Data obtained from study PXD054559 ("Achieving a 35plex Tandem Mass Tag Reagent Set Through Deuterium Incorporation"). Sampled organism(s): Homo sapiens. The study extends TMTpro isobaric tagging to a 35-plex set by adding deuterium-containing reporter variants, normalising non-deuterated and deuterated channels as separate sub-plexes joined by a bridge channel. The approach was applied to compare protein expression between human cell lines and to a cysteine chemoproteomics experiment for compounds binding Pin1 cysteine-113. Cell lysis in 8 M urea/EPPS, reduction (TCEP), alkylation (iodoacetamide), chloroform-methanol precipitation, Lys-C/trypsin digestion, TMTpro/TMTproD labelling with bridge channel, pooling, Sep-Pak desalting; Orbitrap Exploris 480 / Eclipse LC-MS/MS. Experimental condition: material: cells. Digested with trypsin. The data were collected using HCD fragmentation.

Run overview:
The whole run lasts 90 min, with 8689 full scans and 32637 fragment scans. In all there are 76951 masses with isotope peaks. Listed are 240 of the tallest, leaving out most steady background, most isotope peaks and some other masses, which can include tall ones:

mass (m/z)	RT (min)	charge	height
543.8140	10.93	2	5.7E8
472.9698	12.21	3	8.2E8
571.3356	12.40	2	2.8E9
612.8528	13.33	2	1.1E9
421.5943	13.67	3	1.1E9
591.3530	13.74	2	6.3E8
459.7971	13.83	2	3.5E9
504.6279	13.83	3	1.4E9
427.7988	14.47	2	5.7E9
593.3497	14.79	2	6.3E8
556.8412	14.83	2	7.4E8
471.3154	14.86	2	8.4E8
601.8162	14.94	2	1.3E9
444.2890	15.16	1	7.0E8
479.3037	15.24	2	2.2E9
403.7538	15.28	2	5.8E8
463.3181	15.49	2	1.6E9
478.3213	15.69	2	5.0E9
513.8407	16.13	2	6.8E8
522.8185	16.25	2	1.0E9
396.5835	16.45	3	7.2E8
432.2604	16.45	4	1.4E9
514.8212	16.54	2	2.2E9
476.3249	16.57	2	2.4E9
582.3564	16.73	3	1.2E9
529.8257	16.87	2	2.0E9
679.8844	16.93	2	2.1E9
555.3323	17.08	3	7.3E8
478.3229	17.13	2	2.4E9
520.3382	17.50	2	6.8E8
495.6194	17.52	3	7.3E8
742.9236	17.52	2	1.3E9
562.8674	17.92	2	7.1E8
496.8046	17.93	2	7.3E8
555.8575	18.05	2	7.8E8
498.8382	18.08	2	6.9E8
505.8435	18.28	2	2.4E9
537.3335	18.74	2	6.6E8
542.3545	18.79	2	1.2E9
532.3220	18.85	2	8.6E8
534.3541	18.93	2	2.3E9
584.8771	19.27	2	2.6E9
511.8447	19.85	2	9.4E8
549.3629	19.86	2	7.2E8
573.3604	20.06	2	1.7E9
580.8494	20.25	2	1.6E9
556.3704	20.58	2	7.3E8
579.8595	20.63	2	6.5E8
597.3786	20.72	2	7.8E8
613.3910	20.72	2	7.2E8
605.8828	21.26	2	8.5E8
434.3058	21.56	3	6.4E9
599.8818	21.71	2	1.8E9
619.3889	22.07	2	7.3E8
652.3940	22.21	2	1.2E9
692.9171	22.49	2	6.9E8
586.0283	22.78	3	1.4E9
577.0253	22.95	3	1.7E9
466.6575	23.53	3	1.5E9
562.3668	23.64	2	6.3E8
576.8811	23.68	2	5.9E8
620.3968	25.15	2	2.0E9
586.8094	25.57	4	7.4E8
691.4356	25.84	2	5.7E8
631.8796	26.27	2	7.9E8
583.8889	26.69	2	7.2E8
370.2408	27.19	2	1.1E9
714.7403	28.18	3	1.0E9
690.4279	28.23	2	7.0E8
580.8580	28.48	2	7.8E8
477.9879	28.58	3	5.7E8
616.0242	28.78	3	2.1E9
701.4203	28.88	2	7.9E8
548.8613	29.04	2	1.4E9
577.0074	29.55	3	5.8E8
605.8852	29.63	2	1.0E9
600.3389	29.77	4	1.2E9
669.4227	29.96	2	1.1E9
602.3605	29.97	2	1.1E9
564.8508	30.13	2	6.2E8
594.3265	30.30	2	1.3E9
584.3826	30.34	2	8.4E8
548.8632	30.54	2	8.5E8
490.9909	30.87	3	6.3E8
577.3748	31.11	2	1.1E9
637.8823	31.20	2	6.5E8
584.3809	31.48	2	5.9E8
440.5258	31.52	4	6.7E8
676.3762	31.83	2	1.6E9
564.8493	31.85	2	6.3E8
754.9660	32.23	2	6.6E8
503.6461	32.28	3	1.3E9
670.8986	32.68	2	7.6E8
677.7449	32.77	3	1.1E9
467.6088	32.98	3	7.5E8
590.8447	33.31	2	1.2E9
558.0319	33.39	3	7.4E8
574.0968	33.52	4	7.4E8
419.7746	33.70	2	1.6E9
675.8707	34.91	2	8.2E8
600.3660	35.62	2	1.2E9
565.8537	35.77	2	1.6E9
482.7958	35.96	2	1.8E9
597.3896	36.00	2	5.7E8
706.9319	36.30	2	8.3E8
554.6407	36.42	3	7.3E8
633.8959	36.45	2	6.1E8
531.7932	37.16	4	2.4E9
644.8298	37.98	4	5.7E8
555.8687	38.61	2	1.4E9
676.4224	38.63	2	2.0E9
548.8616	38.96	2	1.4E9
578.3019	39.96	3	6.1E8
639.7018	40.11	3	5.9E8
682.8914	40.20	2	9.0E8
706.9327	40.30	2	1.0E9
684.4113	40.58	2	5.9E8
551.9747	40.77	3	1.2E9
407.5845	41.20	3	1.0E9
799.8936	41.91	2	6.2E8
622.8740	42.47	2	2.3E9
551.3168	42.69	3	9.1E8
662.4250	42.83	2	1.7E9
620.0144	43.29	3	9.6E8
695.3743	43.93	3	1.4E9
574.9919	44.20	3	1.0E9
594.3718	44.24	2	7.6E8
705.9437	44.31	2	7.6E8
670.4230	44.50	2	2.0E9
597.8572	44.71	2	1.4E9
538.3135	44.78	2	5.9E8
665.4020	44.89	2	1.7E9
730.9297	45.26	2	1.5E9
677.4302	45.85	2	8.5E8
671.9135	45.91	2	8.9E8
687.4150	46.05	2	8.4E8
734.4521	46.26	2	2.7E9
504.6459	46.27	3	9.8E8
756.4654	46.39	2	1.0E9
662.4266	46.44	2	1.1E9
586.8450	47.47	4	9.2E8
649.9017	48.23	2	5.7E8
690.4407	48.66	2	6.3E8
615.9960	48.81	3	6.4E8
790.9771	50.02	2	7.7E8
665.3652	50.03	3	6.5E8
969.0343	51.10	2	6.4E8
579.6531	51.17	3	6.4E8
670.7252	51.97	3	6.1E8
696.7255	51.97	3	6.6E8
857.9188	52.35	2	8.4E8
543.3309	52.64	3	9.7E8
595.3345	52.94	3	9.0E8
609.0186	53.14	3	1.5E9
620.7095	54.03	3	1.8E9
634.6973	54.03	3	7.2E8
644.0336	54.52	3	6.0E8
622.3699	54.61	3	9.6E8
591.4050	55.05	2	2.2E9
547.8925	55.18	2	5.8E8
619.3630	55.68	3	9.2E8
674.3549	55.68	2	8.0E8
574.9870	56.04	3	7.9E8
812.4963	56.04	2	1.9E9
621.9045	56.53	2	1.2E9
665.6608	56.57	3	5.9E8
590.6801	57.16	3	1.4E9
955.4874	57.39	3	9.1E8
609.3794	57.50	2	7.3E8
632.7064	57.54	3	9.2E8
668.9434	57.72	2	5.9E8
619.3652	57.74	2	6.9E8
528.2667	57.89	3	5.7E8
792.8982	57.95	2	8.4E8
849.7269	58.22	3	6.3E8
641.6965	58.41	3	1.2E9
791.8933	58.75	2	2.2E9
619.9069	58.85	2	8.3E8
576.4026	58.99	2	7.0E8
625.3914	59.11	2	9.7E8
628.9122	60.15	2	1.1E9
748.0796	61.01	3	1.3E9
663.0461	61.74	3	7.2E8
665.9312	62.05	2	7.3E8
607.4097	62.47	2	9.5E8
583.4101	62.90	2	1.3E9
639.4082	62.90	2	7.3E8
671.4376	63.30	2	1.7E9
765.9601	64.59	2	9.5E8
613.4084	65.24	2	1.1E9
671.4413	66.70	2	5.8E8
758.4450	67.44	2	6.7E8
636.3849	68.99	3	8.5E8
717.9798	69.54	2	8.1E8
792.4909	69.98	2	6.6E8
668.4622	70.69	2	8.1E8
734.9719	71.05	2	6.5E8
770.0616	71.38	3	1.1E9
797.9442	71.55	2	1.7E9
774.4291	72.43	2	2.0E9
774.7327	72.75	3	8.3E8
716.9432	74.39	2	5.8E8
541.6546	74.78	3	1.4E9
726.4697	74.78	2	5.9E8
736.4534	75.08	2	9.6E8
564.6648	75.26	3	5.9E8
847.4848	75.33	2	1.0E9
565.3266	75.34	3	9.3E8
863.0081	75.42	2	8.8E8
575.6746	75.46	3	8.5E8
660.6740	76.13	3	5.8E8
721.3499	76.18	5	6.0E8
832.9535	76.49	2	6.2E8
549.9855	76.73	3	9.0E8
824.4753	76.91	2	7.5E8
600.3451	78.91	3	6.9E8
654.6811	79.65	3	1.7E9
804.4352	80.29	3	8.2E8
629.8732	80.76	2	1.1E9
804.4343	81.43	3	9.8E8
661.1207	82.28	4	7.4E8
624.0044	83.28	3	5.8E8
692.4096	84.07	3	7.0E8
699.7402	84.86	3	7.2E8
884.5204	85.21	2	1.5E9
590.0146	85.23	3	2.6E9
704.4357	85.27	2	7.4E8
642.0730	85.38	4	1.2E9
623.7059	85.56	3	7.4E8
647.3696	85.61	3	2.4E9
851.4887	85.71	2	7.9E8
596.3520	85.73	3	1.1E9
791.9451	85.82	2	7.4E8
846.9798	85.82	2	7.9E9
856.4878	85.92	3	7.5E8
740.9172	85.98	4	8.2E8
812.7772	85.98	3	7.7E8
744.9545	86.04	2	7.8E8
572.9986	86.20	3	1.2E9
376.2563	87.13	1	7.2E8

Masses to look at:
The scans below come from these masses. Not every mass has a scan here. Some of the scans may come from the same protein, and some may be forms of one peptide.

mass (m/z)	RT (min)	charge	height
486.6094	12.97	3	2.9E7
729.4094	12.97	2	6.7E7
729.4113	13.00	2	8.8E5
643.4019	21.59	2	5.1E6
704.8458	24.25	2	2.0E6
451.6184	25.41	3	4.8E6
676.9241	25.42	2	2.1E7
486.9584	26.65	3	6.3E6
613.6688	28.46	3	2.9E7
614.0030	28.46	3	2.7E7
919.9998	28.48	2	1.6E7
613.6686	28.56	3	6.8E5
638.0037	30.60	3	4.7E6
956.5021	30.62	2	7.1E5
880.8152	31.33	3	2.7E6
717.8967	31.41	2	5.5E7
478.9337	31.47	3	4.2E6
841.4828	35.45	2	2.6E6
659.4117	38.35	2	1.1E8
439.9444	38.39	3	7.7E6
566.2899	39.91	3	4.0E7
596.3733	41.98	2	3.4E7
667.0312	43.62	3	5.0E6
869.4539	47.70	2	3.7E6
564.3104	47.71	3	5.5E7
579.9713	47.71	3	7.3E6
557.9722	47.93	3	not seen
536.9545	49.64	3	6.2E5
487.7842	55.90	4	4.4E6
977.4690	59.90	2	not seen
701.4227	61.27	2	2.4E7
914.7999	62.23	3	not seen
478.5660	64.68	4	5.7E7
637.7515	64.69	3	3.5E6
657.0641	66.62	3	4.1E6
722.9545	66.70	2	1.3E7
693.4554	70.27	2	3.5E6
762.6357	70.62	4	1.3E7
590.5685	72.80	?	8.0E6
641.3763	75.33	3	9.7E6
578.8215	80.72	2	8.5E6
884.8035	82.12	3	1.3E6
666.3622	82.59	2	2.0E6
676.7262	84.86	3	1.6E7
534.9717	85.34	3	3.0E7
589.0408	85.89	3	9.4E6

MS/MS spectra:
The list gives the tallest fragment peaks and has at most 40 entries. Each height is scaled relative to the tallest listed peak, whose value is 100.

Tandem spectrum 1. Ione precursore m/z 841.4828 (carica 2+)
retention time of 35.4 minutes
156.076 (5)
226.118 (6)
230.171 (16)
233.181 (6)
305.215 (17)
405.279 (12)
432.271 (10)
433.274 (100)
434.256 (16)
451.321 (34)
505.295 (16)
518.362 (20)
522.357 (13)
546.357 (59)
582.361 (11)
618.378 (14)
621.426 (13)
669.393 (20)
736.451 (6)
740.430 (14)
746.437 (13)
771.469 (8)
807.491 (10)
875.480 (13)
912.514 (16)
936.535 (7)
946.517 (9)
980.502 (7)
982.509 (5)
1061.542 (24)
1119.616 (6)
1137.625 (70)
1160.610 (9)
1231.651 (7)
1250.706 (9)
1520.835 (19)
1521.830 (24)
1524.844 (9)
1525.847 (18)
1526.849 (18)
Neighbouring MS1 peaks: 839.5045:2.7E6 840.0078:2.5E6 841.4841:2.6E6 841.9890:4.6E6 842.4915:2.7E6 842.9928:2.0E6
Candidates, best first:
#1 (+304.21)-EALQEADVAK(+304.21)	high
Source protein: Disks large homolog 5 (DLG5, Q8TDM6)
Labelled peaks: y1 at 451.321; b7 at 1061.542; intact tag at 305.215; b1 at 434.256; b2 at 505.295; b3 at 618.378; y3 at 621.426; y2 at 522.357; b5 at 875.480; b4 at 746.437; y5 at 807.491; b8 at 1160.610; b6 at 946.517; b9 at 1231.651; y6 at 936.535; y4 at 736.451

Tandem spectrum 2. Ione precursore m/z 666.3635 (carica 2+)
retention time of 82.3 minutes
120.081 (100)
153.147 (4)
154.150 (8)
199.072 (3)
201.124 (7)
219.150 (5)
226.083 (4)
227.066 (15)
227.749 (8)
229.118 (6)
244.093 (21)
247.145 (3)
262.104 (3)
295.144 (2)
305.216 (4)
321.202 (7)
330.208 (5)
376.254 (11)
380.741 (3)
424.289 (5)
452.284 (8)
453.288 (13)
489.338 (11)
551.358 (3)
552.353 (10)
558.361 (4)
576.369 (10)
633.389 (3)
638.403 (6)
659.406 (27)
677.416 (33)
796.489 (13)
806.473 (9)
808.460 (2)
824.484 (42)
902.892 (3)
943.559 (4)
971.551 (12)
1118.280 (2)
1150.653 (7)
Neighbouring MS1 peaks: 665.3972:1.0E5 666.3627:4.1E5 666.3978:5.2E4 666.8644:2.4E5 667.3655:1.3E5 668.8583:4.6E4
Candidates, best first:
#1 (+304.21)-ALSTFFVEN	high
Source protein: Conserved oligomeric Golgi complex subunit 6 (COG6, Q9Y2V7)
Labelled peaks: imm F at 120.081; b5 at 824.484; b4 at 677.416; b4-18 at 659.406; y2-18 at 244.093; a5 at 796.489; b6 at 971.551; b2 at 489.338; b1 at 376.254; b3 at 576.369; b5-18 at 806.473; internal-LS at 201.124; internal-VE at 229.118; internal-FV-28 at 219.150; b3-18 at 558.361; a6 at 943.559; intact tag at 305.216; internal-FV at 247.145; y2 at 262.104; internal-FF at 295.144

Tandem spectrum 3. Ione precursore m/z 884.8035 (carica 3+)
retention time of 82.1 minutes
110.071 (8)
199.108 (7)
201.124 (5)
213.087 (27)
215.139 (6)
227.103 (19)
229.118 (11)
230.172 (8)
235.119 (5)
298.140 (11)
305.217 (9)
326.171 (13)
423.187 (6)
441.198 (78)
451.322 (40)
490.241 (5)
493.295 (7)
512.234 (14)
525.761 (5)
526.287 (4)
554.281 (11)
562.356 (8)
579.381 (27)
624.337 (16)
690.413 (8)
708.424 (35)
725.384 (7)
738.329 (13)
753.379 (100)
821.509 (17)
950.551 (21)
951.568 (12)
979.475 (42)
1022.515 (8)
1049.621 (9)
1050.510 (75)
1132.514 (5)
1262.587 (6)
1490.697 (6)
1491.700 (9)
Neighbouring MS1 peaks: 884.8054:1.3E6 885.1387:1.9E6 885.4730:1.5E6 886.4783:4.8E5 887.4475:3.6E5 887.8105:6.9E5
Candidates, best first:
#1 (+304.21)-STMEPEAPDLDLVEIEQK(+304.21)	high
Source protein: Sorting nexin-9 (SNX9, Q9Y5X1)
Labelled peaks: b4 at 753.379; internal-PDLD at 441.198; b7 at 1050.510; b6 at 979.475; y1 at 451.322; y3 at 708.424; y2 at 579.381; internal-PD at 213.087; y5 at 950.551; internal-EP at 227.103; y4 at 821.509; b3 at 624.337; internal-PDL at 326.171; internal-PEA at 298.140; internal-DL at 229.118; internal-PDLDL at 554.281; b11 isotope at 1491.700; intact tag at 305.217; y6 at 1049.621; y2-17 at 562.356; a7 at 1022.515; y3-18 at 690.413; b2 at 493.295; internal-EP-28 at 199.108; a4 at 725.384; b11 at 1490.697; b9 at 1262.587; internal-DL-28 at 201.124

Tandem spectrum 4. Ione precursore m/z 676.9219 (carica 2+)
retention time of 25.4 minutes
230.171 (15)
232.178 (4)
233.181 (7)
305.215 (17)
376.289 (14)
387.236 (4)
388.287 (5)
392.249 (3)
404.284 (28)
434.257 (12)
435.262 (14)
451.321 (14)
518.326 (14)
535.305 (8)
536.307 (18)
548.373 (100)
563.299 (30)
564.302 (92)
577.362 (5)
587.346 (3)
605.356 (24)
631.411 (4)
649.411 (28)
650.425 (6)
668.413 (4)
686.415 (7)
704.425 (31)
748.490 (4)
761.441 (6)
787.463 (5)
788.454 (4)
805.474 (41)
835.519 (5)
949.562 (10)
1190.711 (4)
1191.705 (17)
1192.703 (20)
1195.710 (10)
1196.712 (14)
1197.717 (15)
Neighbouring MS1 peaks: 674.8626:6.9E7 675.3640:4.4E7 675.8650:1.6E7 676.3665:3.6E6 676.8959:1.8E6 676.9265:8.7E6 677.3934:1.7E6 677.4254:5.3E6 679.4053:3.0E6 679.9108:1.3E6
Candidates, best first:
#1 (+304.21)-VNSVTPK(+304.21)	high
Source protein: Zinc finger protein 280C (ZNF280C, Q8ND82)
Labelled peaks: y2 at 548.373; b5 at 805.474; b4 at 704.425; b1 at 404.284; b3 at 605.356; intact tag at 305.215; y1 at 451.321; a1 at 376.289; b2 at 518.326; y6 at 949.562; b4-18 at 686.415; a3 at 577.362; y5 at 835.519; b5-18 at 787.463; b5-17 at 788.454; parent-17^2 at 668.413; y4 at 748.490; y3-18 at 631.411; b3-18 at 587.346

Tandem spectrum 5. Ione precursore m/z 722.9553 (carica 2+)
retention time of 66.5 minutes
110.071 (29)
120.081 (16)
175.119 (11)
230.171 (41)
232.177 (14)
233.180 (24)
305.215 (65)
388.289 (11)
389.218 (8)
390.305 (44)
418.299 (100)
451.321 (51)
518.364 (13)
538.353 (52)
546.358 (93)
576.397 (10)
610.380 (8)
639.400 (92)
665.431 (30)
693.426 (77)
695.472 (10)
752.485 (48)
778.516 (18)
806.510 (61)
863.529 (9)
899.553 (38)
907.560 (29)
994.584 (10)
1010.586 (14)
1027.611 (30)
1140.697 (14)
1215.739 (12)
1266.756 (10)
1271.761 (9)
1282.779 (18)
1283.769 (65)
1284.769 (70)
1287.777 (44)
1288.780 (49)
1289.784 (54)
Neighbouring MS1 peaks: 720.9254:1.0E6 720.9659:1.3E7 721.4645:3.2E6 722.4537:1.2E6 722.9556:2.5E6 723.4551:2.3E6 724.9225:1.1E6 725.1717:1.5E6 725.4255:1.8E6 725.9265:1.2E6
Candidates, best first:
#1 (+304.21)-LQFLTSK(+304.21)	high
Source protein: Zinc finger protein 280C (ZNF280C, Q8ND82)
Labelled peaks: b1 at 418.299; b2 at 546.358; y3 at 639.400; b3 at 693.426; intact tag at 305.215; b4 at 806.510; y2 at 538.353; y1 at 451.321; y4 at 752.485; a1 at 390.305; y5 at 899.553; y6 at 1027.611; a3 at 665.431; b5 at 907.560; a4 at 778.516; imm F at 120.081; y6-17 at 1010.586; a2 at 518.364; b6 at 994.584; internal-QFL at 389.218

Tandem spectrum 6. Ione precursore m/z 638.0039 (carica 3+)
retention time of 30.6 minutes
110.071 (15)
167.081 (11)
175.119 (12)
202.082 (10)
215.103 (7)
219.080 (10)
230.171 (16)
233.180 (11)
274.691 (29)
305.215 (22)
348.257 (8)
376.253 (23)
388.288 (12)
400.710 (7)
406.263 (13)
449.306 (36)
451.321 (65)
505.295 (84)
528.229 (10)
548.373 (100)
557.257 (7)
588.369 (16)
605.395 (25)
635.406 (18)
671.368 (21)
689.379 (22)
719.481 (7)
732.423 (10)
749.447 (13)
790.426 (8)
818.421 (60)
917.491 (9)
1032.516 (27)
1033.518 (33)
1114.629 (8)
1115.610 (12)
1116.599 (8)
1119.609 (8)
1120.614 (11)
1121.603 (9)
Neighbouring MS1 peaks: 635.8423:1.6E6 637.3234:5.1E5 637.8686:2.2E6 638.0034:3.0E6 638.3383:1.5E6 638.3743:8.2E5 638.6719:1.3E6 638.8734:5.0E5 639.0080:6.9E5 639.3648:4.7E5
Candidates, best first:
#1 (+304.21)-AEPSEVDMNSPK(+304.21)	high
Source protein: Nucleolar RNA helicase 2 (DDX21, Q9NR30)
Labelled peaks: y2 at 548.373; b2 at 505.295; y1 at 451.321; b5 at 818.421; b7 isotope at 1033.518; y2^2 at 274.691; b7 at 1032.516; b1 at 376.253; intact tag at 305.215; b4 at 689.379; b4-18 at 671.368; y3 at 635.406; y4 at 749.447; internal-NS at 202.082; y4-17 at 732.423; internal-PSEVD at 528.229; b6 at 917.491; a5 at 790.426; a1 at 348.257; internal-VD at 215.103

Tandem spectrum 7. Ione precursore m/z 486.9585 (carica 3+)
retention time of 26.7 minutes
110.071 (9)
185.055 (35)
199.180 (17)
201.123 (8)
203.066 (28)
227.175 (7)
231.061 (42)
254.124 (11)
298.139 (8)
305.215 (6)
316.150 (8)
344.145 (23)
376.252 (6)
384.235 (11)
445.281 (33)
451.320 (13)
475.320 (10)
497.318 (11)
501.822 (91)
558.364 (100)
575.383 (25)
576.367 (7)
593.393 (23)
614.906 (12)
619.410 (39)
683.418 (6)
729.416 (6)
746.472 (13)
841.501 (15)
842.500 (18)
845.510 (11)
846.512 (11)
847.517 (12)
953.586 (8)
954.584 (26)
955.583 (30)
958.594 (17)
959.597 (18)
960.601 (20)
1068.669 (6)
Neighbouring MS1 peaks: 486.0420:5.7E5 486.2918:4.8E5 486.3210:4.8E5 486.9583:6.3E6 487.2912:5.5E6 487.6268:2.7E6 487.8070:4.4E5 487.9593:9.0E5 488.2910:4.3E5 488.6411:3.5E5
Candidates, best first:
#1 DDILINRPAK(+304.21)	high
Source protein: U3 small nucleolar RNA-associated protein 15 homolog (UTP15, Q8TED0)
Labelled peaks: y7^2 at 558.364; y6^2 at 501.822; b2 at 231.061; y3 at 619.410; y5^2 at 445.281; a2 at 203.066; b3 at 344.145; internal-IL-28 at 199.180; y1 at 451.320; y8^2 at 614.906; internal-INR at 384.235; internal-LINR at 497.318; a3 at 316.150; internal-IL at 227.175; intact tag at 305.215

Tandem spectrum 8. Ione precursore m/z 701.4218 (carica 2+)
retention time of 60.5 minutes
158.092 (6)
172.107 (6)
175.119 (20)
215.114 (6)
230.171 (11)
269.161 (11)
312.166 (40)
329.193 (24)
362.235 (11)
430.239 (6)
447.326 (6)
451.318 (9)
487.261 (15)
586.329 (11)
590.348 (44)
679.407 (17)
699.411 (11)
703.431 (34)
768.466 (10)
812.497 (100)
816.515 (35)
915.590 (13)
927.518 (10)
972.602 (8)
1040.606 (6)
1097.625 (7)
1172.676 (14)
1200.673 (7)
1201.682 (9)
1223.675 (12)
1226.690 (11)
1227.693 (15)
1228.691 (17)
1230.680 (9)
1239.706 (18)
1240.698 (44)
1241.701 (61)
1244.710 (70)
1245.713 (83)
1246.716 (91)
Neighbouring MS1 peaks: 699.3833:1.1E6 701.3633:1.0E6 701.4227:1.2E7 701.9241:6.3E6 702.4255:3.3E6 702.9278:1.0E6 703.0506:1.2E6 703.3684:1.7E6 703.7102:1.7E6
Candidates, best first:
#1 (+304.21)-GIDILVGTPGR	high
Source protein: Nucleolar RNA helicase 2 (DDX21, Q9NR30) (or a close relative)
Labelled peaks: y8 at 812.497; b3 at 590.348; y3-17 at 312.166; b5 at 816.515; b4 at 703.431; y3 at 329.193; y1 at 175.119; y5 at 487.261; b6 at 915.590; y6 at 586.329; y7 at 699.411; b1 at 362.235; y9 at 927.518; b7 at 972.602; a2 at 447.326; y2-17 at 215.114; y1-17 at 158.092; y4 at 430.239; y10 at 1040.606

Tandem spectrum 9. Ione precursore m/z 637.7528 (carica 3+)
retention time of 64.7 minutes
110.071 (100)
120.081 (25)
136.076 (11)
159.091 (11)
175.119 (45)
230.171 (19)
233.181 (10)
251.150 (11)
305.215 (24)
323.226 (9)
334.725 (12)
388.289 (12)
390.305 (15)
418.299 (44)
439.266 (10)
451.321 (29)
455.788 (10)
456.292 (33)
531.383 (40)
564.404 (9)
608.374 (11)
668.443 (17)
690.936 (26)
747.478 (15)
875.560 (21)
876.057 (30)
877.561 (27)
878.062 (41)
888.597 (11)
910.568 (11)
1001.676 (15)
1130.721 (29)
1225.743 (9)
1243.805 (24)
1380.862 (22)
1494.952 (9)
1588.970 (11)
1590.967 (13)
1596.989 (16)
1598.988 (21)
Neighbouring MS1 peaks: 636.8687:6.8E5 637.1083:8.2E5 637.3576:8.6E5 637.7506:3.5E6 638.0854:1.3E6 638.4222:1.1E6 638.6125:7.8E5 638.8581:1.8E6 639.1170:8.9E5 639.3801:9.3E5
Candidates, best first:
#1 (+304.21)-LIHLEIK(+304.21)PAIR	high
Source protein: Dual specificity mitogen-activated protein kinase kinase 1 (MAP2K1, Q02750) (or a close relative)
Labelled peaks: imm H at 110.071; y1 at 175.119; b1 at 418.299; b2 at 531.383; y4 at 456.292; y7 at 1130.721; y9^2 at 690.936; y8 at 1243.805; intact tag at 305.215; y9 at 1380.862; b3 at 668.443; y6 at 1001.676; y10^2 at 747.478; a1 at 390.305; b3^2 at 334.725; b5 at 910.568; y5 at 888.597; internal-IH at 251.150; b5^2 at 455.788; y4-17 at 439.266

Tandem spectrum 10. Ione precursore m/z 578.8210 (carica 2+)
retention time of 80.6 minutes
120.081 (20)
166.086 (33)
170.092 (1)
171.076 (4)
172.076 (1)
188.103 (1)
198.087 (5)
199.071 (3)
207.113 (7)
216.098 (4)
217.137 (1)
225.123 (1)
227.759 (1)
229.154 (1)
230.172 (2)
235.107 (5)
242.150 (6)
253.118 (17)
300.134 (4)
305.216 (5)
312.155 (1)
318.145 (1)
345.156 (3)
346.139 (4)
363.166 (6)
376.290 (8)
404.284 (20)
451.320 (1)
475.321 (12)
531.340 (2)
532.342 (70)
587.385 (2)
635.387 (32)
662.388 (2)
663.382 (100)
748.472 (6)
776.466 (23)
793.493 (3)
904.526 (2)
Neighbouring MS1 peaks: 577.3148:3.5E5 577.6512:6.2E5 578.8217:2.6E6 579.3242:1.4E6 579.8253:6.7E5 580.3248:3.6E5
Candidates, best first:
#1 (+304.21)-VAGMLQSF	high
Source protein: NADH-ubiquinone oxidoreductase 75 kDa subunit, mitochondrial (NDUFS1, P28331)
Labelled peaks: b4 at 663.382; b3 at 532.342; y1 at 166.086; a4 at 635.387; b5 at 776.466; b1 at 404.284; imm F at 120.081; y2 at 253.118; b2 at 475.321; a1 at 376.290; y3-18 at 363.166; internal-LQ at 242.150; a5 at 748.472; y2-18 at 235.107; internal-QS-18 at 198.087; intact tag at 305.216; internal-QS at 216.098; b6 at 904.526; internal-QS-28 at 188.103

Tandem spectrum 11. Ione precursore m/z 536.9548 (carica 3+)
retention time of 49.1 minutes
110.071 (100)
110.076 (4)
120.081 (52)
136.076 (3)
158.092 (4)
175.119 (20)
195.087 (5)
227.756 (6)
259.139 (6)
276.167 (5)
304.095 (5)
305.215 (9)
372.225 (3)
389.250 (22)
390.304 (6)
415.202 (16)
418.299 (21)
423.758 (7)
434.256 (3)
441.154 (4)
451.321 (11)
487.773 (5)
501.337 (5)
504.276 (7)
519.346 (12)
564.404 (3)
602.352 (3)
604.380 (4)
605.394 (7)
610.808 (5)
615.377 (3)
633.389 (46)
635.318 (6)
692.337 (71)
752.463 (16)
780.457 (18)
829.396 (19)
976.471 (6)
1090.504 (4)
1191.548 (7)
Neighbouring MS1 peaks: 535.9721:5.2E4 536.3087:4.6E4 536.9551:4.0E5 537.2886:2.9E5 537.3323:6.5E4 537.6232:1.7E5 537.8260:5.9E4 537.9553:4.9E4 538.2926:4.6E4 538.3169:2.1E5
Candidates, best first:
#1 (+304.21)-LTNFHGMDLTR	high
Source protein: Small ribosomal subunit protein eS1 (RPS3A, P61247)
Labelled peaks: imm H at 110.071; y6 at 692.337; imm F at 120.081; b3 at 633.389; y3 at 389.250; b1 at 418.299; y1 at 175.119; y7 at 829.396; b4 at 780.457; y7^2 at 415.202; a4 at 752.463; b2 at 519.346; intact tag at 305.215; y4 at 504.276; y10 at 1191.548; a3 at 605.394; y5 at 635.318; y8 at 976.471; a1 at 390.304; y2-17 at 259.139; b2-18 at 501.337; b6^2 at 487.773; internal-GMD at 304.095; internal-HG at 195.087; y2 at 276.167; b8^2 at 610.808; internal-HGMD at 441.154; y9 at 1090.504; y1-17 at 158.092; b3-18 at 615.377; y3-17 at 372.225

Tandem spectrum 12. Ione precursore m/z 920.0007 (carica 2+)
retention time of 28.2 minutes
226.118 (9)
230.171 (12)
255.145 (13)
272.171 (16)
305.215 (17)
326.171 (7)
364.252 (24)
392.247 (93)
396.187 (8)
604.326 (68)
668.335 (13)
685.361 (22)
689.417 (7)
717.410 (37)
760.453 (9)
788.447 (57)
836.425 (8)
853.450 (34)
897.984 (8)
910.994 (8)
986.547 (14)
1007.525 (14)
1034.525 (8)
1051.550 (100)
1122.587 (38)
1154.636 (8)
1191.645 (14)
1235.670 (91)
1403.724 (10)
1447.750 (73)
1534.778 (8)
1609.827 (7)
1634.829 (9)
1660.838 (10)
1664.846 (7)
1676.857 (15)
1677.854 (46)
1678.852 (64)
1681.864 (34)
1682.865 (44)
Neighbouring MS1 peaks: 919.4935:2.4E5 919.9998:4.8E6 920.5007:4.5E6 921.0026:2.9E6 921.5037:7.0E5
Candidates, best first:
#1 (+304.21)-SPDLAPTPAPQSTPR	high
Source protein: Eukaryotic translation initiation factor 2A (EIF2A, Q9BY44)
Labelled peaks: y10 at 1051.550; b1 at 392.247; y12 at 1235.670; y14 at 1447.750; b3 at 604.326; b5 at 788.447; y11 at 1122.587; b4 at 717.410; y8 at 853.450; a1 at 364.252; y6 at 685.361; intact tag at 305.215; y2 at 272.171; b7 at 986.547; y6-17 at 668.335; y2-17 at 255.145; a5 at 760.453; internal-PQ at 226.118; parent-18^2 at 910.994; b9 at 1154.636; y8-17 at 836.425; y10-17 at 1034.525; internal-PDL at 326.171; a4 at 689.417

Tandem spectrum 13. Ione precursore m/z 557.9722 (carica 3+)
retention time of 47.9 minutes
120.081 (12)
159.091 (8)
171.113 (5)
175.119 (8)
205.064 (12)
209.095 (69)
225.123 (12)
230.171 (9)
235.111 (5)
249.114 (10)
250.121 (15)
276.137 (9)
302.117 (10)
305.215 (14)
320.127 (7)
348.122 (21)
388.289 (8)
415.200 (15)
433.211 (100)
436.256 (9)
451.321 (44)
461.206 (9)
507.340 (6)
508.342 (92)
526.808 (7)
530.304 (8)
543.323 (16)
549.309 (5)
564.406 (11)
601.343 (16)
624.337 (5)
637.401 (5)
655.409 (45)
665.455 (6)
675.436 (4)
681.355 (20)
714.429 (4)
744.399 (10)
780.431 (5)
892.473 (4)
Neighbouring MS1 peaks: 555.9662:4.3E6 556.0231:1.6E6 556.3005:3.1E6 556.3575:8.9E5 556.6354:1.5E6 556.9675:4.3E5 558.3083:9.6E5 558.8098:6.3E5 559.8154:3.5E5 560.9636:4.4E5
Candidates, best first:
#1 (+304.21)-MTSGVT(-18.01)GDWK(+304.21)	very low
#2 (+304.21)-MTSGVTGD(-18.01)WK(+304.21)	very low
The doubt is over which residue is modified.
Source protein: NADH-ubiquinone oxidoreductase 75 kDa subunit, mitochondrial (NDUFS1, P28331), if the peptide is right
Labelled peaks for the first candidate: y1 at 451.321; b4 at 681.355; intact tag at 305.215; b1 at 436.256; imm W at 159.091; b5 at 780.431; b3 at 624.337; y2 at 637.401

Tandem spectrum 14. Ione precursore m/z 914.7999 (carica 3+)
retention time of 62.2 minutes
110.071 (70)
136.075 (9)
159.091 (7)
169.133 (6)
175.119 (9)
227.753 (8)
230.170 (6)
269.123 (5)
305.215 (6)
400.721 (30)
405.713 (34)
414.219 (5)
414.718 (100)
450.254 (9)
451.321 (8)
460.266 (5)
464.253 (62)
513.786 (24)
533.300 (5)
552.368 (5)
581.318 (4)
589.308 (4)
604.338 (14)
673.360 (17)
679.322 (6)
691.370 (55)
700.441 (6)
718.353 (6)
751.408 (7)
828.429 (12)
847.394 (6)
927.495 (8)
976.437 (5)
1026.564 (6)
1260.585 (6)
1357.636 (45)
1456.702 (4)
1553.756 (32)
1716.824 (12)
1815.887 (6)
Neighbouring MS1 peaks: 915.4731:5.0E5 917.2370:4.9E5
Candidates, best first: not identified

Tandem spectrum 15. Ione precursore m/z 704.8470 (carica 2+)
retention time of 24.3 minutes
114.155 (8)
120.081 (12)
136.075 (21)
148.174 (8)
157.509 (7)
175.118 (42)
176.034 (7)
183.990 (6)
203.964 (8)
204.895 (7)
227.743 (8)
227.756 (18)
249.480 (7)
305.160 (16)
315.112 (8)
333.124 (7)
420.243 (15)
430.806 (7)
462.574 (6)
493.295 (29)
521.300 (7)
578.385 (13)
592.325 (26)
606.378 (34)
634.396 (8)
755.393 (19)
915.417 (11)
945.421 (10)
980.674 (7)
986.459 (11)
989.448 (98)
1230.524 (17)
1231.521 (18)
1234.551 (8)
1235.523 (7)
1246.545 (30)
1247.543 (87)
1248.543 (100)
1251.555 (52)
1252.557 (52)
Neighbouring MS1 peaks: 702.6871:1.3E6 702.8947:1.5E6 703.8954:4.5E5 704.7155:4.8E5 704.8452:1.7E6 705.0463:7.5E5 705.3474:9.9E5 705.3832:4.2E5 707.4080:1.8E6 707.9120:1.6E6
Candidates, best first:
#1 (+304.21)-DTAYC(+57.02)ATFR	high
Source protein: U3 small nucleolar RNA-associated protein 15 homolog (UTP15, Q8TED0)
Labelled peaks: y8 at 989.448; y1 at 175.118; a2 at 493.295; b3 at 592.325; imm Y at 136.075; b4 at 755.393; y2-17 at 305.160; b1 at 420.243; imm F at 120.081; b5 at 915.417; b6 at 986.459; b8 at 1234.551; internal-C(+57.02)AT-18 at 315.112; internal-C(+57.02)AT at 333.124

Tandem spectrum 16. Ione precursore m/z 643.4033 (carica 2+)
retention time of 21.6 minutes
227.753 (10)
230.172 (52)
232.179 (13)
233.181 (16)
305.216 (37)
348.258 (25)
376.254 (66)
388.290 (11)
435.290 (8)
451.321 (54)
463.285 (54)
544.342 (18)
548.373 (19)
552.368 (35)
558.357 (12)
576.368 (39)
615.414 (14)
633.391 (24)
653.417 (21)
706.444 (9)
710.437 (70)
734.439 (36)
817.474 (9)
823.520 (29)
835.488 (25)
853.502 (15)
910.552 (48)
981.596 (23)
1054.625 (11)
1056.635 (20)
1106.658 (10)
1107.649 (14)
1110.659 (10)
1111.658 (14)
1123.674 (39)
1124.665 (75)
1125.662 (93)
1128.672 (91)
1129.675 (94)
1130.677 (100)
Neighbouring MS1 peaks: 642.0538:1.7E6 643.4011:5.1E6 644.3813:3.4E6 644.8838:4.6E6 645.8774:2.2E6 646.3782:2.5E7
Candidates, best first:
#1 (+304.21)-ASLGTTK(+304.21)	high
Source protein: CCR4-NOT transcription complex subunit 4 (CNOT4, O95628)
Labelled peaks: y4 at 710.437; b1 at 376.254; b2 at 463.285; y1 at 451.321; y6 at 910.552; b3 at 576.368; intact tag at 305.216; b5 at 734.439; y2 at 552.368; y5 at 823.520; b6 at 835.488; a1 at 348.258; b4 at 633.391; y3 at 653.417; a3 at 548.373; b3-18 at 558.357; a5 at 706.444; b6-18 at 817.474; a2 at 435.290

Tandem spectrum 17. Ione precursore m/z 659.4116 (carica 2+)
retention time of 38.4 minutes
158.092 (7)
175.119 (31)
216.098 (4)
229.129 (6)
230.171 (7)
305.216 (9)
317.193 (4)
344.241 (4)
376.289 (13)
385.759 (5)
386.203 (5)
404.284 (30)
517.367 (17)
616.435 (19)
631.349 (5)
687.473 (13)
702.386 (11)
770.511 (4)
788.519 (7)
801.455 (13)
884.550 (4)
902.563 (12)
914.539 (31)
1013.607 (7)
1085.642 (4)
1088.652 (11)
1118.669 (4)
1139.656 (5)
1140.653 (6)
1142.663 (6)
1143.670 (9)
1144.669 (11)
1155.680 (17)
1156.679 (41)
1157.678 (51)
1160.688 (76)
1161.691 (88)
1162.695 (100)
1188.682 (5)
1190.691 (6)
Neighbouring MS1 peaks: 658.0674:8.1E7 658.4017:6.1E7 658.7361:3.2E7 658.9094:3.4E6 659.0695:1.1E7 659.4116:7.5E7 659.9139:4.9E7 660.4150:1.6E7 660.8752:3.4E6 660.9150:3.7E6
Candidates, best first:
#1 (+304.21)-VLVATNVAAR	high
Source protein: Nucleolar RNA helicase 2 (DDX21, Q9NR30) (or a close relative)
Labelled peaks: y1 at 175.119; y9 at 914.539; b1 at 404.284; b3 at 616.435; b2 at 517.367; b4 at 687.473; y8 at 801.455; a1 at 376.289; b6 at 902.563; y7 at 702.386; intact tag at 305.216; b5 at 788.519; y1-17 at 158.092; y2-17 at 229.129; y6 at 631.349; internal-VATN at 386.203; y3 at 317.193; b5-18 at 770.511; b6-18 at 884.550

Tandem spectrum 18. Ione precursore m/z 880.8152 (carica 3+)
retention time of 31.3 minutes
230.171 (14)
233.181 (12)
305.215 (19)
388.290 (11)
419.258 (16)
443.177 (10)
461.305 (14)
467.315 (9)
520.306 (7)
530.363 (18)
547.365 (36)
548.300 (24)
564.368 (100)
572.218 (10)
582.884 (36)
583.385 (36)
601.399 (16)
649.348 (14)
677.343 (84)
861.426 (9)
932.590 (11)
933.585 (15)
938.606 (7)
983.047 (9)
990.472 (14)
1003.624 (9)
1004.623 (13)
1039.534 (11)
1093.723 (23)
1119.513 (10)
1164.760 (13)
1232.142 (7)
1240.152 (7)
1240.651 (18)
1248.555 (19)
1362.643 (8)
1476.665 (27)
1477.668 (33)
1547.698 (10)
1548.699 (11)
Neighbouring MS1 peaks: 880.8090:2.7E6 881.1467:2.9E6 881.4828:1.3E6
Candidates, best first:
#1 (+304.21)-NEEPSEEEIDAPK(+304.21)P(+15.99)K(+304.21)	fairly high
Source protein: Nucleolar RNA helicase 2 (DDX21, Q9NR30)
Labelled peaks: y2 at 564.368; b3 at 677.343; y5^2 isotope at 583.385; y4^2 at 547.365; y5^2 at 582.884; b10 isotope at 1477.668; b10 at 1476.665; b2 at 548.300; y4 at 1093.723; b8 at 1248.555; intact tag at 305.215; internal-PK(+304.21) at 530.363; b1 at 419.258; internal-APK(+304.21) at 601.399; b6 at 990.472; a3 at 649.348; y5 at 1164.760; b11 isotope at 1548.699; internal-EEPS at 443.177; b7 at 1119.513; internal-PSEEE at 572.218; b11 at 1547.698; b5 at 861.426; a2 at 520.306

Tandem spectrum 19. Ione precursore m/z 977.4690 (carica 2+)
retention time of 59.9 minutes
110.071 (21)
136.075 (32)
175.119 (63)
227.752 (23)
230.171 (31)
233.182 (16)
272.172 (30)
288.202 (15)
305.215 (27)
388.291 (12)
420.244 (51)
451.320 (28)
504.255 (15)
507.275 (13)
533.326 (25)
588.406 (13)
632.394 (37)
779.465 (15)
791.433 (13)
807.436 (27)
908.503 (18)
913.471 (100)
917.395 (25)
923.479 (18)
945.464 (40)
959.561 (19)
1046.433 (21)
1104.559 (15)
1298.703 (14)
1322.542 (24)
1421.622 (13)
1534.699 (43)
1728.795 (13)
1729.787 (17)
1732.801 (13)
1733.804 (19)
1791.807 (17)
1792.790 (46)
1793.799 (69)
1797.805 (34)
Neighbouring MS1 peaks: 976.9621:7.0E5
Candidates, best first:
#1 (+304.21)-DLVFEEAC(+57.02)GYYQR	high
Source protein: BLOC-2 complex member HPS6 (HPS6, Q86YV9)
Labelled peaks: y1 at 175.119; b1 at 420.244; y12 at 1534.699; b3 at 632.394; imm Y at 136.075; intact tag at 305.215; y7 at 917.395; b2 at 533.326; y10 at 1322.542; y8 at 1046.433; b5 at 908.503; b4 at 779.465; y11 at 1421.622

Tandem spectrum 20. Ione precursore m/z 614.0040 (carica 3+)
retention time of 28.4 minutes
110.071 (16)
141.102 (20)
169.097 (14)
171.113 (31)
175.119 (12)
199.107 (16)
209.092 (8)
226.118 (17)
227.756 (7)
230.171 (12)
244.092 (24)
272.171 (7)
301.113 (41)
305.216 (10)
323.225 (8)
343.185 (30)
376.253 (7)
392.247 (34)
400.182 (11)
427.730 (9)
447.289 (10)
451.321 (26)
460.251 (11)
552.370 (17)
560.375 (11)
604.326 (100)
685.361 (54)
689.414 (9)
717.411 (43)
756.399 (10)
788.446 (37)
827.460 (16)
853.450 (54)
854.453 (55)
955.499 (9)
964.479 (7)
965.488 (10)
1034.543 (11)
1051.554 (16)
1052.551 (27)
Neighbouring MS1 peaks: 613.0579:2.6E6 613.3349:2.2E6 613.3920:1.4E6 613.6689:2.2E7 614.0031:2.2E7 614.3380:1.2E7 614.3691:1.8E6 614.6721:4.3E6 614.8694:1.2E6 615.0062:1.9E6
Candidates, best first:
#1 (+304.21)-SPDLAPTPAPQSTPR as its M+1 isotope	high
Source protein: Eukaryotic translation initiation factor 2A (EIF2A, Q9BY44)
Labelled peaks: b3 at 604.326; y8 isotope at 854.453; y8 at 853.450; y6 at 685.361; b4 at 717.411; b5 at 788.446; b1 at 392.247; internal-PT-28 at 171.113; y6^2 at 343.185; y10 isotope at 1052.551; internal-AP-28 at 141.102; internal-PQ at 226.118; y10 at 1051.554; internal-PT at 199.107; internal-AP at 169.097; y1 at 175.119; y4 at 460.251; y7 at 756.399; intact tag at 305.216; a4 at 689.414; y2 at 272.171

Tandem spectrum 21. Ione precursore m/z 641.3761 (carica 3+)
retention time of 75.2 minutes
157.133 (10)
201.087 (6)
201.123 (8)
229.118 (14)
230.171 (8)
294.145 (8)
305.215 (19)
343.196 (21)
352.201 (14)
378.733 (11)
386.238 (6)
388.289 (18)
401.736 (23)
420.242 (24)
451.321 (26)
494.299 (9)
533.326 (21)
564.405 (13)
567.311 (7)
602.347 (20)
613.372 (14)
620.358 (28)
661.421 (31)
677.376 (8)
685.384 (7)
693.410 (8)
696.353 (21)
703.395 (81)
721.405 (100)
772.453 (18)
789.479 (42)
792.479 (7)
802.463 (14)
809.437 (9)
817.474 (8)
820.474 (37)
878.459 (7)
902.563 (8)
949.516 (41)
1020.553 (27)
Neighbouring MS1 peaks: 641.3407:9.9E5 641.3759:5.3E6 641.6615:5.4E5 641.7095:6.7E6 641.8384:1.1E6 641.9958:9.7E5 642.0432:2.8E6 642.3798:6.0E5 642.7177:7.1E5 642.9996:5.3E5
Candidates, best first:
#1 (+304.21)-DLSTVEALQN(-17.03)LK(+304.21)	medium
Source protein: Acidic leucine-rich nuclear phosphoprotein 32 family member E (ANP32E, Q9BTT0), if the peptide is right
Labelled peaks: b4 at 721.405; b4-18 at 703.395; y4 at 789.479; b6 at 949.516; b5 at 820.474; y3 at 661.421; b3 at 620.358; b7 at 1020.553; y1 at 451.321; b1 at 420.242; b2 at 533.326; b3-18 at 602.347; intact tag at 305.215; y4-17 at 772.453; b5-18 at 802.463; internal-VE at 229.118; y2 at 564.405; y5 at 902.563; a4 at 693.410; internal-LS at 201.123; a5 at 792.479; internal-EA at 201.087

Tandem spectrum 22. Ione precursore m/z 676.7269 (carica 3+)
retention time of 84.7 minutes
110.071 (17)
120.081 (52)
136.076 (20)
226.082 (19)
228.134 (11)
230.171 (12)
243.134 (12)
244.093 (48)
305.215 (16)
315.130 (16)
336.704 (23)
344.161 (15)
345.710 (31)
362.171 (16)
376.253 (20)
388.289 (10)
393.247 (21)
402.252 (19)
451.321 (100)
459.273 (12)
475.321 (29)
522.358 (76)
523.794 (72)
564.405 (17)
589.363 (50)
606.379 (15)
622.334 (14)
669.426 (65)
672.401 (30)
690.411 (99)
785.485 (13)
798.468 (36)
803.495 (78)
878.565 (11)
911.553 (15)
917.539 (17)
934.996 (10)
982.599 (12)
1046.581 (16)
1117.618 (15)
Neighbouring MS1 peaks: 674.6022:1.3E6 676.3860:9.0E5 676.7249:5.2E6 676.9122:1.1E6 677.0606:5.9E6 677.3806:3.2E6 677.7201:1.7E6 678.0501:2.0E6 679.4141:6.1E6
Candidates, best first:
#1 (+304.21)-AVNTLNEALEFAK(+304.21)	high
Source protein: Carbamoyl-phosphate synthase [ammonia], mitochondrial (CPS1, P31327)
Labelled peaks: y1 at 451.321; b4 at 690.411; b5 at 803.495; y2 at 522.358; y3 at 669.426; imm F at 120.081; b3 at 589.363; internal-NE at 244.093; y4 at 798.468; b4-18 at 672.401; b2 at 475.321; b1 at 376.253; internal-NE-18 at 226.082; b6 at 917.539; b7 at 1046.581; intact tag at 305.215; internal-NEA at 315.130; b8 at 1117.618; y5 at 911.553; b5-18 at 785.485; internal-LE at 243.134; y6 at 982.599; internal-LN at 228.134

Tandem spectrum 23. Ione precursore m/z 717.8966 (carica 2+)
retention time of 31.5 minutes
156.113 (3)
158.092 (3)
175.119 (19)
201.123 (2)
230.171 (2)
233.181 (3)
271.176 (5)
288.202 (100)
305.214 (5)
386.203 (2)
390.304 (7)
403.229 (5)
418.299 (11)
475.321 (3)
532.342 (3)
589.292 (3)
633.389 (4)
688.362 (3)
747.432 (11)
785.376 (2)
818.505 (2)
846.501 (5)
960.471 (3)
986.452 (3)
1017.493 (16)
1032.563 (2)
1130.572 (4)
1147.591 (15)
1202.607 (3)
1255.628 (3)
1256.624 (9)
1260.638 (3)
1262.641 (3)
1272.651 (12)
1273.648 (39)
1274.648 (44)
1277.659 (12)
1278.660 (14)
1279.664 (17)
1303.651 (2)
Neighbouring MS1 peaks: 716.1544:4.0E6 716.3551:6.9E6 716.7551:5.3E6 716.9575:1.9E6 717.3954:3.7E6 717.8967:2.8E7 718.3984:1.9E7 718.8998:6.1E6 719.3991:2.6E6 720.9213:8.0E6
Candidates, best first:
#1 (+304.21)-IGGTNVGEDIR	high
Source protein: Eukaryotic initiation factor 4A-III (EIF4A3, P38919)
Labelled peaks: y2 at 288.202; y1 at 175.119; y10 at 1017.493; b9 at 1147.591; b1 at 418.299; b5 at 747.432; a1 at 390.304; y3 at 403.229; intact tag at 305.214; y2-17 at 271.176; b6 at 846.501; b9-17 at 1130.572; b4 at 633.389; y1-17 at 158.092; y9 at 960.471; y6 at 688.362; y5 at 589.292; b3 at 532.342; b2 at 475.321; a6 at 818.505; b8 at 1032.563; y7-17 at 785.376; y3-17 at 386.203

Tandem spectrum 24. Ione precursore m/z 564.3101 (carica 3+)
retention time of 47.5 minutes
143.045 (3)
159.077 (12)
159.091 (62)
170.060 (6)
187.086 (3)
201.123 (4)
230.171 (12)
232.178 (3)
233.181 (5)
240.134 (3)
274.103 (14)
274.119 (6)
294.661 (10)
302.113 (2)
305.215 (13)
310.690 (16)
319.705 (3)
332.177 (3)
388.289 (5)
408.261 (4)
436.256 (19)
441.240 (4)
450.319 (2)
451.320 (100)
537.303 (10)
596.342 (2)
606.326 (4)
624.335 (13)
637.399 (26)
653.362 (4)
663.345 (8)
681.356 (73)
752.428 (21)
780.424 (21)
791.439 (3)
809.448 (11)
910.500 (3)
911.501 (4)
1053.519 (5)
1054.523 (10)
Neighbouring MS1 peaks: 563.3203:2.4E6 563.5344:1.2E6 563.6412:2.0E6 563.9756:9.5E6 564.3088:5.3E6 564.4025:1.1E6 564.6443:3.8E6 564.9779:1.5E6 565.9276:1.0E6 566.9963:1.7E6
Candidates, best first:
#1 (+304.21)-MTSGVTGDWK(+304.21) as its M+1 isotope	high
Source protein: NADH-ubiquinone oxidoreductase 75 kDa subunit, mitochondrial (NDUFS1, P28331)
Labelled peaks: y1 at 451.320; b4 at 681.356; imm W at 159.091; y2 at 637.399; b5 at 780.424; y3 at 752.428; b1 at 436.256; y2-17^2 at 310.690; internal-TGD at 274.103; b3 at 624.335; intact tag at 305.215; internal-TG at 159.077; y4 at 809.448; b2 at 537.303; b8 isotope at 1054.523; b4-18 at 663.345; internal-DW-28 at 274.119; b8 at 1053.519; a1 at 408.261; a4 at 653.362; b3-18 at 606.326; y5 isotope at 911.501; internal-VT at 201.123; y4-18 at 791.439; y5 at 910.500; a3 at 596.342; internal-DW at 302.113

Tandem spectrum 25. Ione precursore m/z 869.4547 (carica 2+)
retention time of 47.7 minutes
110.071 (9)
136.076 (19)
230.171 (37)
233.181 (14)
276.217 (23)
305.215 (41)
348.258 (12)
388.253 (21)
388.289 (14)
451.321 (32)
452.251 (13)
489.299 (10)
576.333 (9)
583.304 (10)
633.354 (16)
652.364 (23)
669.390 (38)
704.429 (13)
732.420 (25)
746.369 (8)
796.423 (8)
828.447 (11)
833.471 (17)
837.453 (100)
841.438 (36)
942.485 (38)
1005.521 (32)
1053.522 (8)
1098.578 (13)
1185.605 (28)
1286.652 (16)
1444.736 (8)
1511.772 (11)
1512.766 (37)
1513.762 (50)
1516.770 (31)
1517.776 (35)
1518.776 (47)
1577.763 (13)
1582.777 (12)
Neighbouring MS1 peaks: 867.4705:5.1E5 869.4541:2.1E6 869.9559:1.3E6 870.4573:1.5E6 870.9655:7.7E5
Candidates, best first:
#1 (+304.21)-M(+15.99)TSGVTGDW(+31.99)K(+304.21)	fairly high
Source protein: NADH-ubiquinone oxidoreductase 75 kDa subunit, mitochondrial (NDUFS1, P28331)
Labelled peaks: parent-64^2 at 837.453; intact tag at 305.215; y2 at 669.390; y5 at 942.485; y4 at 841.438; y1 at 451.321; b8-64 at 1005.521; y8 at 1185.605; b5-64 at 732.420; y2-17 at 652.364; b6-64 at 833.471; y9 at 1286.652; b4-64 at 633.354; b1 at 452.251; y7 at 1098.578; b2-64 at 489.299; b3-64 at 576.333; b5 at 796.423

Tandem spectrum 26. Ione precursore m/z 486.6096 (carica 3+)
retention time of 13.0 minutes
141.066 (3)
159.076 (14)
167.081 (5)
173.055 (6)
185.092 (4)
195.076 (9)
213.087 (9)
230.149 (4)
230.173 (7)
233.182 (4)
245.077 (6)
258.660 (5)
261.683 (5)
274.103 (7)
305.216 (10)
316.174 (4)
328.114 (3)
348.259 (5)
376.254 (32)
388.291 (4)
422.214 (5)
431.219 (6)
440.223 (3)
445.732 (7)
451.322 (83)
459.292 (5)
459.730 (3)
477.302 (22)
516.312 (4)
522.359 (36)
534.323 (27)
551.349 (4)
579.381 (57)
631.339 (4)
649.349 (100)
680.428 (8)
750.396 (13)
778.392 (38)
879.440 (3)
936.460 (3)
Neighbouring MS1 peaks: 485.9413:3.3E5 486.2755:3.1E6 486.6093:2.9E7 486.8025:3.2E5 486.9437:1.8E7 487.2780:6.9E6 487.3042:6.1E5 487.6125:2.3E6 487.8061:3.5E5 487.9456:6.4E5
Candidates, best first:
#1 (+304.21)-ATGDETGAK(+304.21)	high
Source protein: Small ribosomal subunit protein eS1 (RPS3A, P61247)
Labelled peaks: b4 at 649.349; y1 at 451.322; y3 at 579.381; b5 at 778.392; y2 at 522.359; b1 at 376.254; b3 at 534.323; b2 at 477.302; internal-TG at 159.076; a5 at 750.396; intact tag at 305.216; y4 at 680.428; internal-TGD at 274.103; internal-DE at 245.077; internal-GD at 173.055; a1 at 348.259; b2-18 at 459.292; y2^2 at 261.683; b3-18 at 516.312; b4-18 at 631.339; internal-TG-18 at 141.066; b7 at 936.460; b6 at 879.440

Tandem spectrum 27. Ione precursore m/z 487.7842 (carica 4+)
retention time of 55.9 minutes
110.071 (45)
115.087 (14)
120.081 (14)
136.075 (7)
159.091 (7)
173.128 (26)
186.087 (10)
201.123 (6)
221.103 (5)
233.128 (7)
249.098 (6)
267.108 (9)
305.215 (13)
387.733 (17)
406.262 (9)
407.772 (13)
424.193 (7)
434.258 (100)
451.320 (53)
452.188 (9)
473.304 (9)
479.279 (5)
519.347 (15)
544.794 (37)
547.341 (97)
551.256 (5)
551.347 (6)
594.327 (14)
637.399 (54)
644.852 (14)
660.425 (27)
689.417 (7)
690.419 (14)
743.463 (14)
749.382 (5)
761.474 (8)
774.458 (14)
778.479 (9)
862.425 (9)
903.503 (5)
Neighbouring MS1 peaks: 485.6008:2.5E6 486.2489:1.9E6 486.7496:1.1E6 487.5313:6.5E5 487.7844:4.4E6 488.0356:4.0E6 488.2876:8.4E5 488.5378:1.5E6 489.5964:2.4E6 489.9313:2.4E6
Candidates, best first:
#1 (+304.21)-ELLTVGQEHWK(+304.21)	high
Source protein: Sorting nexin-9 (SNX9, Q9Y5X1)
Labelled peaks: b1 at 434.258; b2 at 547.341; y2 at 637.399; y1 at 451.320; imm H at 110.071; y6^2 at 544.794; b3 at 660.425; internal-TV-28 at 173.128; y3^2 at 387.733; a2 at 519.347; y8^2 at 644.852; y3 at 774.458; b4-18 at 743.463; y7^2 at 594.327; intact tag at 305.215; internal-GQ at 186.087; a1 at 406.262; internal-GQEH at 452.188; internal-EH at 267.108; b4 at 761.474; imm W at 159.091; internal-TV at 201.123; internal-EH-18 at 249.098; y4 at 903.503

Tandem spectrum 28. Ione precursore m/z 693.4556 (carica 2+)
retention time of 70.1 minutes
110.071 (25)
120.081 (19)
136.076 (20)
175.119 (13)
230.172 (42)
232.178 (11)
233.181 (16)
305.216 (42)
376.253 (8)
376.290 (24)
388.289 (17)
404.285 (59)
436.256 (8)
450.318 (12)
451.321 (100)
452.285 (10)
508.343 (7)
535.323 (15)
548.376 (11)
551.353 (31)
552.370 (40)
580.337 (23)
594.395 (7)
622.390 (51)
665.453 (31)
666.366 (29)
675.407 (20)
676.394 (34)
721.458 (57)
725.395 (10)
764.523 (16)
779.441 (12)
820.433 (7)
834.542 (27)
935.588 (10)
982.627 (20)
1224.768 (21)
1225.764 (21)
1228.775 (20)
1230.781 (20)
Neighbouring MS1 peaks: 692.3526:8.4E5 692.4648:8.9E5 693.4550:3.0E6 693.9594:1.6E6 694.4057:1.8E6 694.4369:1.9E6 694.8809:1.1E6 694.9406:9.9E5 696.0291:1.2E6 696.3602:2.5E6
Candidates, best first:
#1 (+304.21)-VFAVITK(+304.21)	high
Source protein: F-box only protein 9 (FBXO9, Q9UK97)
Labelled peaks: y1 at 451.321; b1 at 404.285; b4 at 721.458; b3 at 622.390; intact tag at 305.216; y2 at 552.370; y3 at 665.453; b2 at 551.353; b5 at 834.542; a1 at 376.290; y6 at 982.627; imm F at 120.081; y4 at 764.523; b6 at 935.588; a3 at 594.395

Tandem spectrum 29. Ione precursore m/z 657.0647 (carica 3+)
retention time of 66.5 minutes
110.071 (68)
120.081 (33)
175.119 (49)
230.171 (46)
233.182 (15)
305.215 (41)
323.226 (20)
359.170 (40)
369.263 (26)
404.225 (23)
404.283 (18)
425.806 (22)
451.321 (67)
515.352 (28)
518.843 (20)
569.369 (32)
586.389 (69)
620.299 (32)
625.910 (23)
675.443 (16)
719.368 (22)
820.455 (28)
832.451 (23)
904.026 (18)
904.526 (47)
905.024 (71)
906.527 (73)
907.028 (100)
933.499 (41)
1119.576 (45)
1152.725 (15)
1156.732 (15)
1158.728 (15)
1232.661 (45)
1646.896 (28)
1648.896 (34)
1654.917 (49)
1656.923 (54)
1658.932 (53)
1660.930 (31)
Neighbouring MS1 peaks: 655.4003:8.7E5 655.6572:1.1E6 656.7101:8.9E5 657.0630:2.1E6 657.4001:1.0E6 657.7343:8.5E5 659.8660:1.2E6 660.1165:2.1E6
Candidates, best first:
#1 (+304.21)-K(+304.21)LWTLVSEQTR	high
Source protein: Large ribosomal subunit protein uL15 (RPL27A, P46776)
Labelled peaks: y1 at 175.119; y9 at 1119.576; y10 at 1232.661; y8 at 933.499; intact tag at 305.215; y5 at 620.299; b4^2 at 569.369; b1^2 at 369.263; b5^2 at 625.910; y7 at 832.451; y3 at 404.225; y6 at 719.368; b2^2 at 425.806; b3^2 at 518.843; b6^2 at 675.443

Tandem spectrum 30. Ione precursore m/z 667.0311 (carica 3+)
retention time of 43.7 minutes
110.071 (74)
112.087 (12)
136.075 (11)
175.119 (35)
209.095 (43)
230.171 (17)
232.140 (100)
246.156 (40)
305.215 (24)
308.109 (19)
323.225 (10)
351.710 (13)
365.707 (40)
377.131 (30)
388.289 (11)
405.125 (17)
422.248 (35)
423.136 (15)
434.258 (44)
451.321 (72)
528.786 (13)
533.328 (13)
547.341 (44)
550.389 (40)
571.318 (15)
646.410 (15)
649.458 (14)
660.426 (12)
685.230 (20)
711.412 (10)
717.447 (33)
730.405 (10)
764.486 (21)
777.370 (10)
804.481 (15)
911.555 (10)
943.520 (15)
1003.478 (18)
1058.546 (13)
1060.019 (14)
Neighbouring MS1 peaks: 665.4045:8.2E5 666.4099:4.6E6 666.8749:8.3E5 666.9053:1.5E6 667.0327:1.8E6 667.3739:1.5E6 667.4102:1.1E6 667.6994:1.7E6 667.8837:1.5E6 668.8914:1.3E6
Candidates, best first:
#1 (+304.21)-EVLASHDSSVVPLDAR	high
Source protein: Conserved oligomeric Golgi complex subunit 6 (COG6, Q9Y2V7)
Labelled peaks: imm H at 110.071; b1 at 434.258; y2 at 246.156; y1 at 175.119; b4 at 717.447; intact tag at 305.215; y5 at 571.318; b3 at 646.410; y9 at 943.520; b5 at 804.481; b7^2 at 528.786; y10 at 1058.546; b2 at 533.328; imm R-17 at 112.087

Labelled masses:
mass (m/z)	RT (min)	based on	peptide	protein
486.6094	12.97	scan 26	(+304.21)-ATGDETGAK(+304.21)	RPS3A
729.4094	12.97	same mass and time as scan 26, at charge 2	(+304.21)-ATGDETGAK(+304.21)	RPS3A
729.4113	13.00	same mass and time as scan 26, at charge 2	(+304.21)-ATGDETGAK(+304.21)	RPS3A
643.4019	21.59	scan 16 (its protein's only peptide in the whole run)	(+304.21)-ASLGTTK(+304.21)	CNOT4 (rests on one peptide)
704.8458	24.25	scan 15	(+304.21)-DTAYC(+57.02)ATFR	UTP15
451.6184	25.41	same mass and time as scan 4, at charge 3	(+304.21)-VNSVTPK(+304.21)	ZNF280C
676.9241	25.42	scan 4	(+304.21)-VNSVTPK(+304.21)	ZNF280C
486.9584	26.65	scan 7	DDILINRPAK(+304.21)	UTP15
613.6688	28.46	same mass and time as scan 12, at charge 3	(+304.21)-SPDLAPTPAPQSTPR	EIF2A
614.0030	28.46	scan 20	(+304.21)-SPDLAPTPAPQSTPR as its M+1 isotope	EIF2A
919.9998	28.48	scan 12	(+304.21)-SPDLAPTPAPQSTPR	EIF2A
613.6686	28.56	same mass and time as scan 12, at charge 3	(+304.21)-SPDLAPTPAPQSTPR	EIF2A
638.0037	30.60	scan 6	(+304.21)-AEPSEVDMNSPK(+304.21)	DDX21
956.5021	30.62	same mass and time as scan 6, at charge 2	(+304.21)-AEPSEVDMNSPK(+304.21)	DDX21
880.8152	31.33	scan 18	(+304.21)-NEEPSEEEIDAPK(+304.21)P(+15.99)K(+304.21)	DDX21
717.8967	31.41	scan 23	(+304.21)-IGGTNVGEDIR	EIF4A3
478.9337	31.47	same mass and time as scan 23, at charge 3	(+304.21)-IGGTNVGEDIR	EIF4A3
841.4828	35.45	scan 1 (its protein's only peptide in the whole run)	(+304.21)-EALQEADVAK(+304.21)	DLG5 (rests on one peptide)
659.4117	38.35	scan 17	(+304.21)-VLVATNVAAR	DDX21 (or a close relative)
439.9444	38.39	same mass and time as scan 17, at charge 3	(+304.21)-VLVATNVAAR	DDX21 (or a close relative)
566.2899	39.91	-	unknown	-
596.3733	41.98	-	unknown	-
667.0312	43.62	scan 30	(+304.21)-EVLASHDSSVVPLDAR	COG6
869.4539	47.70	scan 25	(+304.21)-M(+15.99)TSGVTGDW(+31.99)K(+304.21)	NDUFS1
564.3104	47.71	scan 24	(+304.21)-MTSGVTGDWK(+304.21) as its M+1 isotope	NDUFS1
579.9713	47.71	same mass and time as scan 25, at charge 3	(+304.21)-M(+15.99)TSGVTGDW(+31.99)K(+304.21)	NDUFS1
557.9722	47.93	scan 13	(+304.21)-MTSGVT(-18.01)GDWK(+304.21) (only a guess)	NDUFS1, if the peptide is right
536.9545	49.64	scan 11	(+304.21)-LTNFHGMDLTR	RPS3A
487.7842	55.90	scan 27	(+304.21)-ELLTVGQEHWK(+304.21)	SNX9
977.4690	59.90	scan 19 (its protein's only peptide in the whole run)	(+304.21)-DLVFEEAC(+57.02)GYYQR	HPS6 (rests on one peptide)
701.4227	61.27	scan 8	(+304.21)-GIDILVGTPGR	DDX21 (or a close relative)
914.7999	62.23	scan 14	unknown	-
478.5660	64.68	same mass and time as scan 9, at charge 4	(+304.21)-LIHLEIK(+304.21)PAIR	MAP2K1 (or a close relative)
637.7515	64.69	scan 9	(+304.21)-LIHLEIK(+304.21)PAIR	MAP2K1 (or a close relative)
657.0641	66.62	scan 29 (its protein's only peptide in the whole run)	(+304.21)-K(+304.21)LWTLVSEQTR	RPL27A (rests on one peptide)
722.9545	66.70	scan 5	(+304.21)-LQFLTSK(+304.21)	ZNF280C
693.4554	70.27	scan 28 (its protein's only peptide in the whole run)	(+304.21)-VFAVITK(+304.21)	FBXO9 (rests on one peptide)
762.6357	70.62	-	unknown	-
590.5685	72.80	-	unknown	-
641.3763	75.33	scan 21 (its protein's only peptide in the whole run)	(+304.21)-DLSTVEALQN(-17.03)LK(+304.21) (uncertain)	ANP32E, if the peptide is right (rests on one peptide)
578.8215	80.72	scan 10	(+304.21)-VAGMLQSF	NDUFS1
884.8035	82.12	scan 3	(+304.21)-STMEPEAPDLDLVEIEQK(+304.21)	SNX9
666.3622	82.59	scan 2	(+304.21)-ALSTFFVEN	COG6
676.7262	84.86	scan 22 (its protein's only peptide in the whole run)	(+304.21)-AVNTLNEALEFAK(+304.21)	CPS1 (rests on one peptide)
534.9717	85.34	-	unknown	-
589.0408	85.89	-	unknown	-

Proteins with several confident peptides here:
- Scans 2 and 30: 2 peptides of Conserved oligomeric Golgi complex subunit 6 (COG6, Q9Y2V7). These scans cover residues 59-67 and 451-466 of its 657 residues.
- Scans 3 and 27: 2 peptides of Sorting nexin-9 (SNX9, Q9Y5X1). These scans cover residues 381-398 and 415-425 of its 595 residues.
- Scans 4 and 5: 2 peptides of Zinc finger protein 280C (ZNF280C, Q8ND82). These scans cover residues 181-187 and 477-483 of its 737 residues.
- Scans 6, 8, 17 and 18: 4 peptides of Nucleolar RNA helicase 2 (DDX21, Q9NR30). These scans cover residues 62-73, 117-131, 308-318 and 490-499 of its 783 residues. 2 of the peptides could also come from a close relative.
- Scans 7 and 15: 2 peptides of U3 small nucleolar RNA-associated protein 15 homolog (UTP15, Q8TED0). These scans cover residues 81-89 and 349-358 of its 518 residues.
- Scans 10, 24 and 25: 2 peptides of NADH-ubiquinone oxidoreductase 75 kDa subunit, mitochondrial (NDUFS1, P28331). These scans cover residues 326-333 and 502-511 of its 727 residues. Scan 13 may belong here too.
- Scans 11 and 26: 2 peptides of Small ribosomal subunit protein eS1 (RPS3A, P61247). These scans cover residues 97-107 and 241-249 of its 264 residues.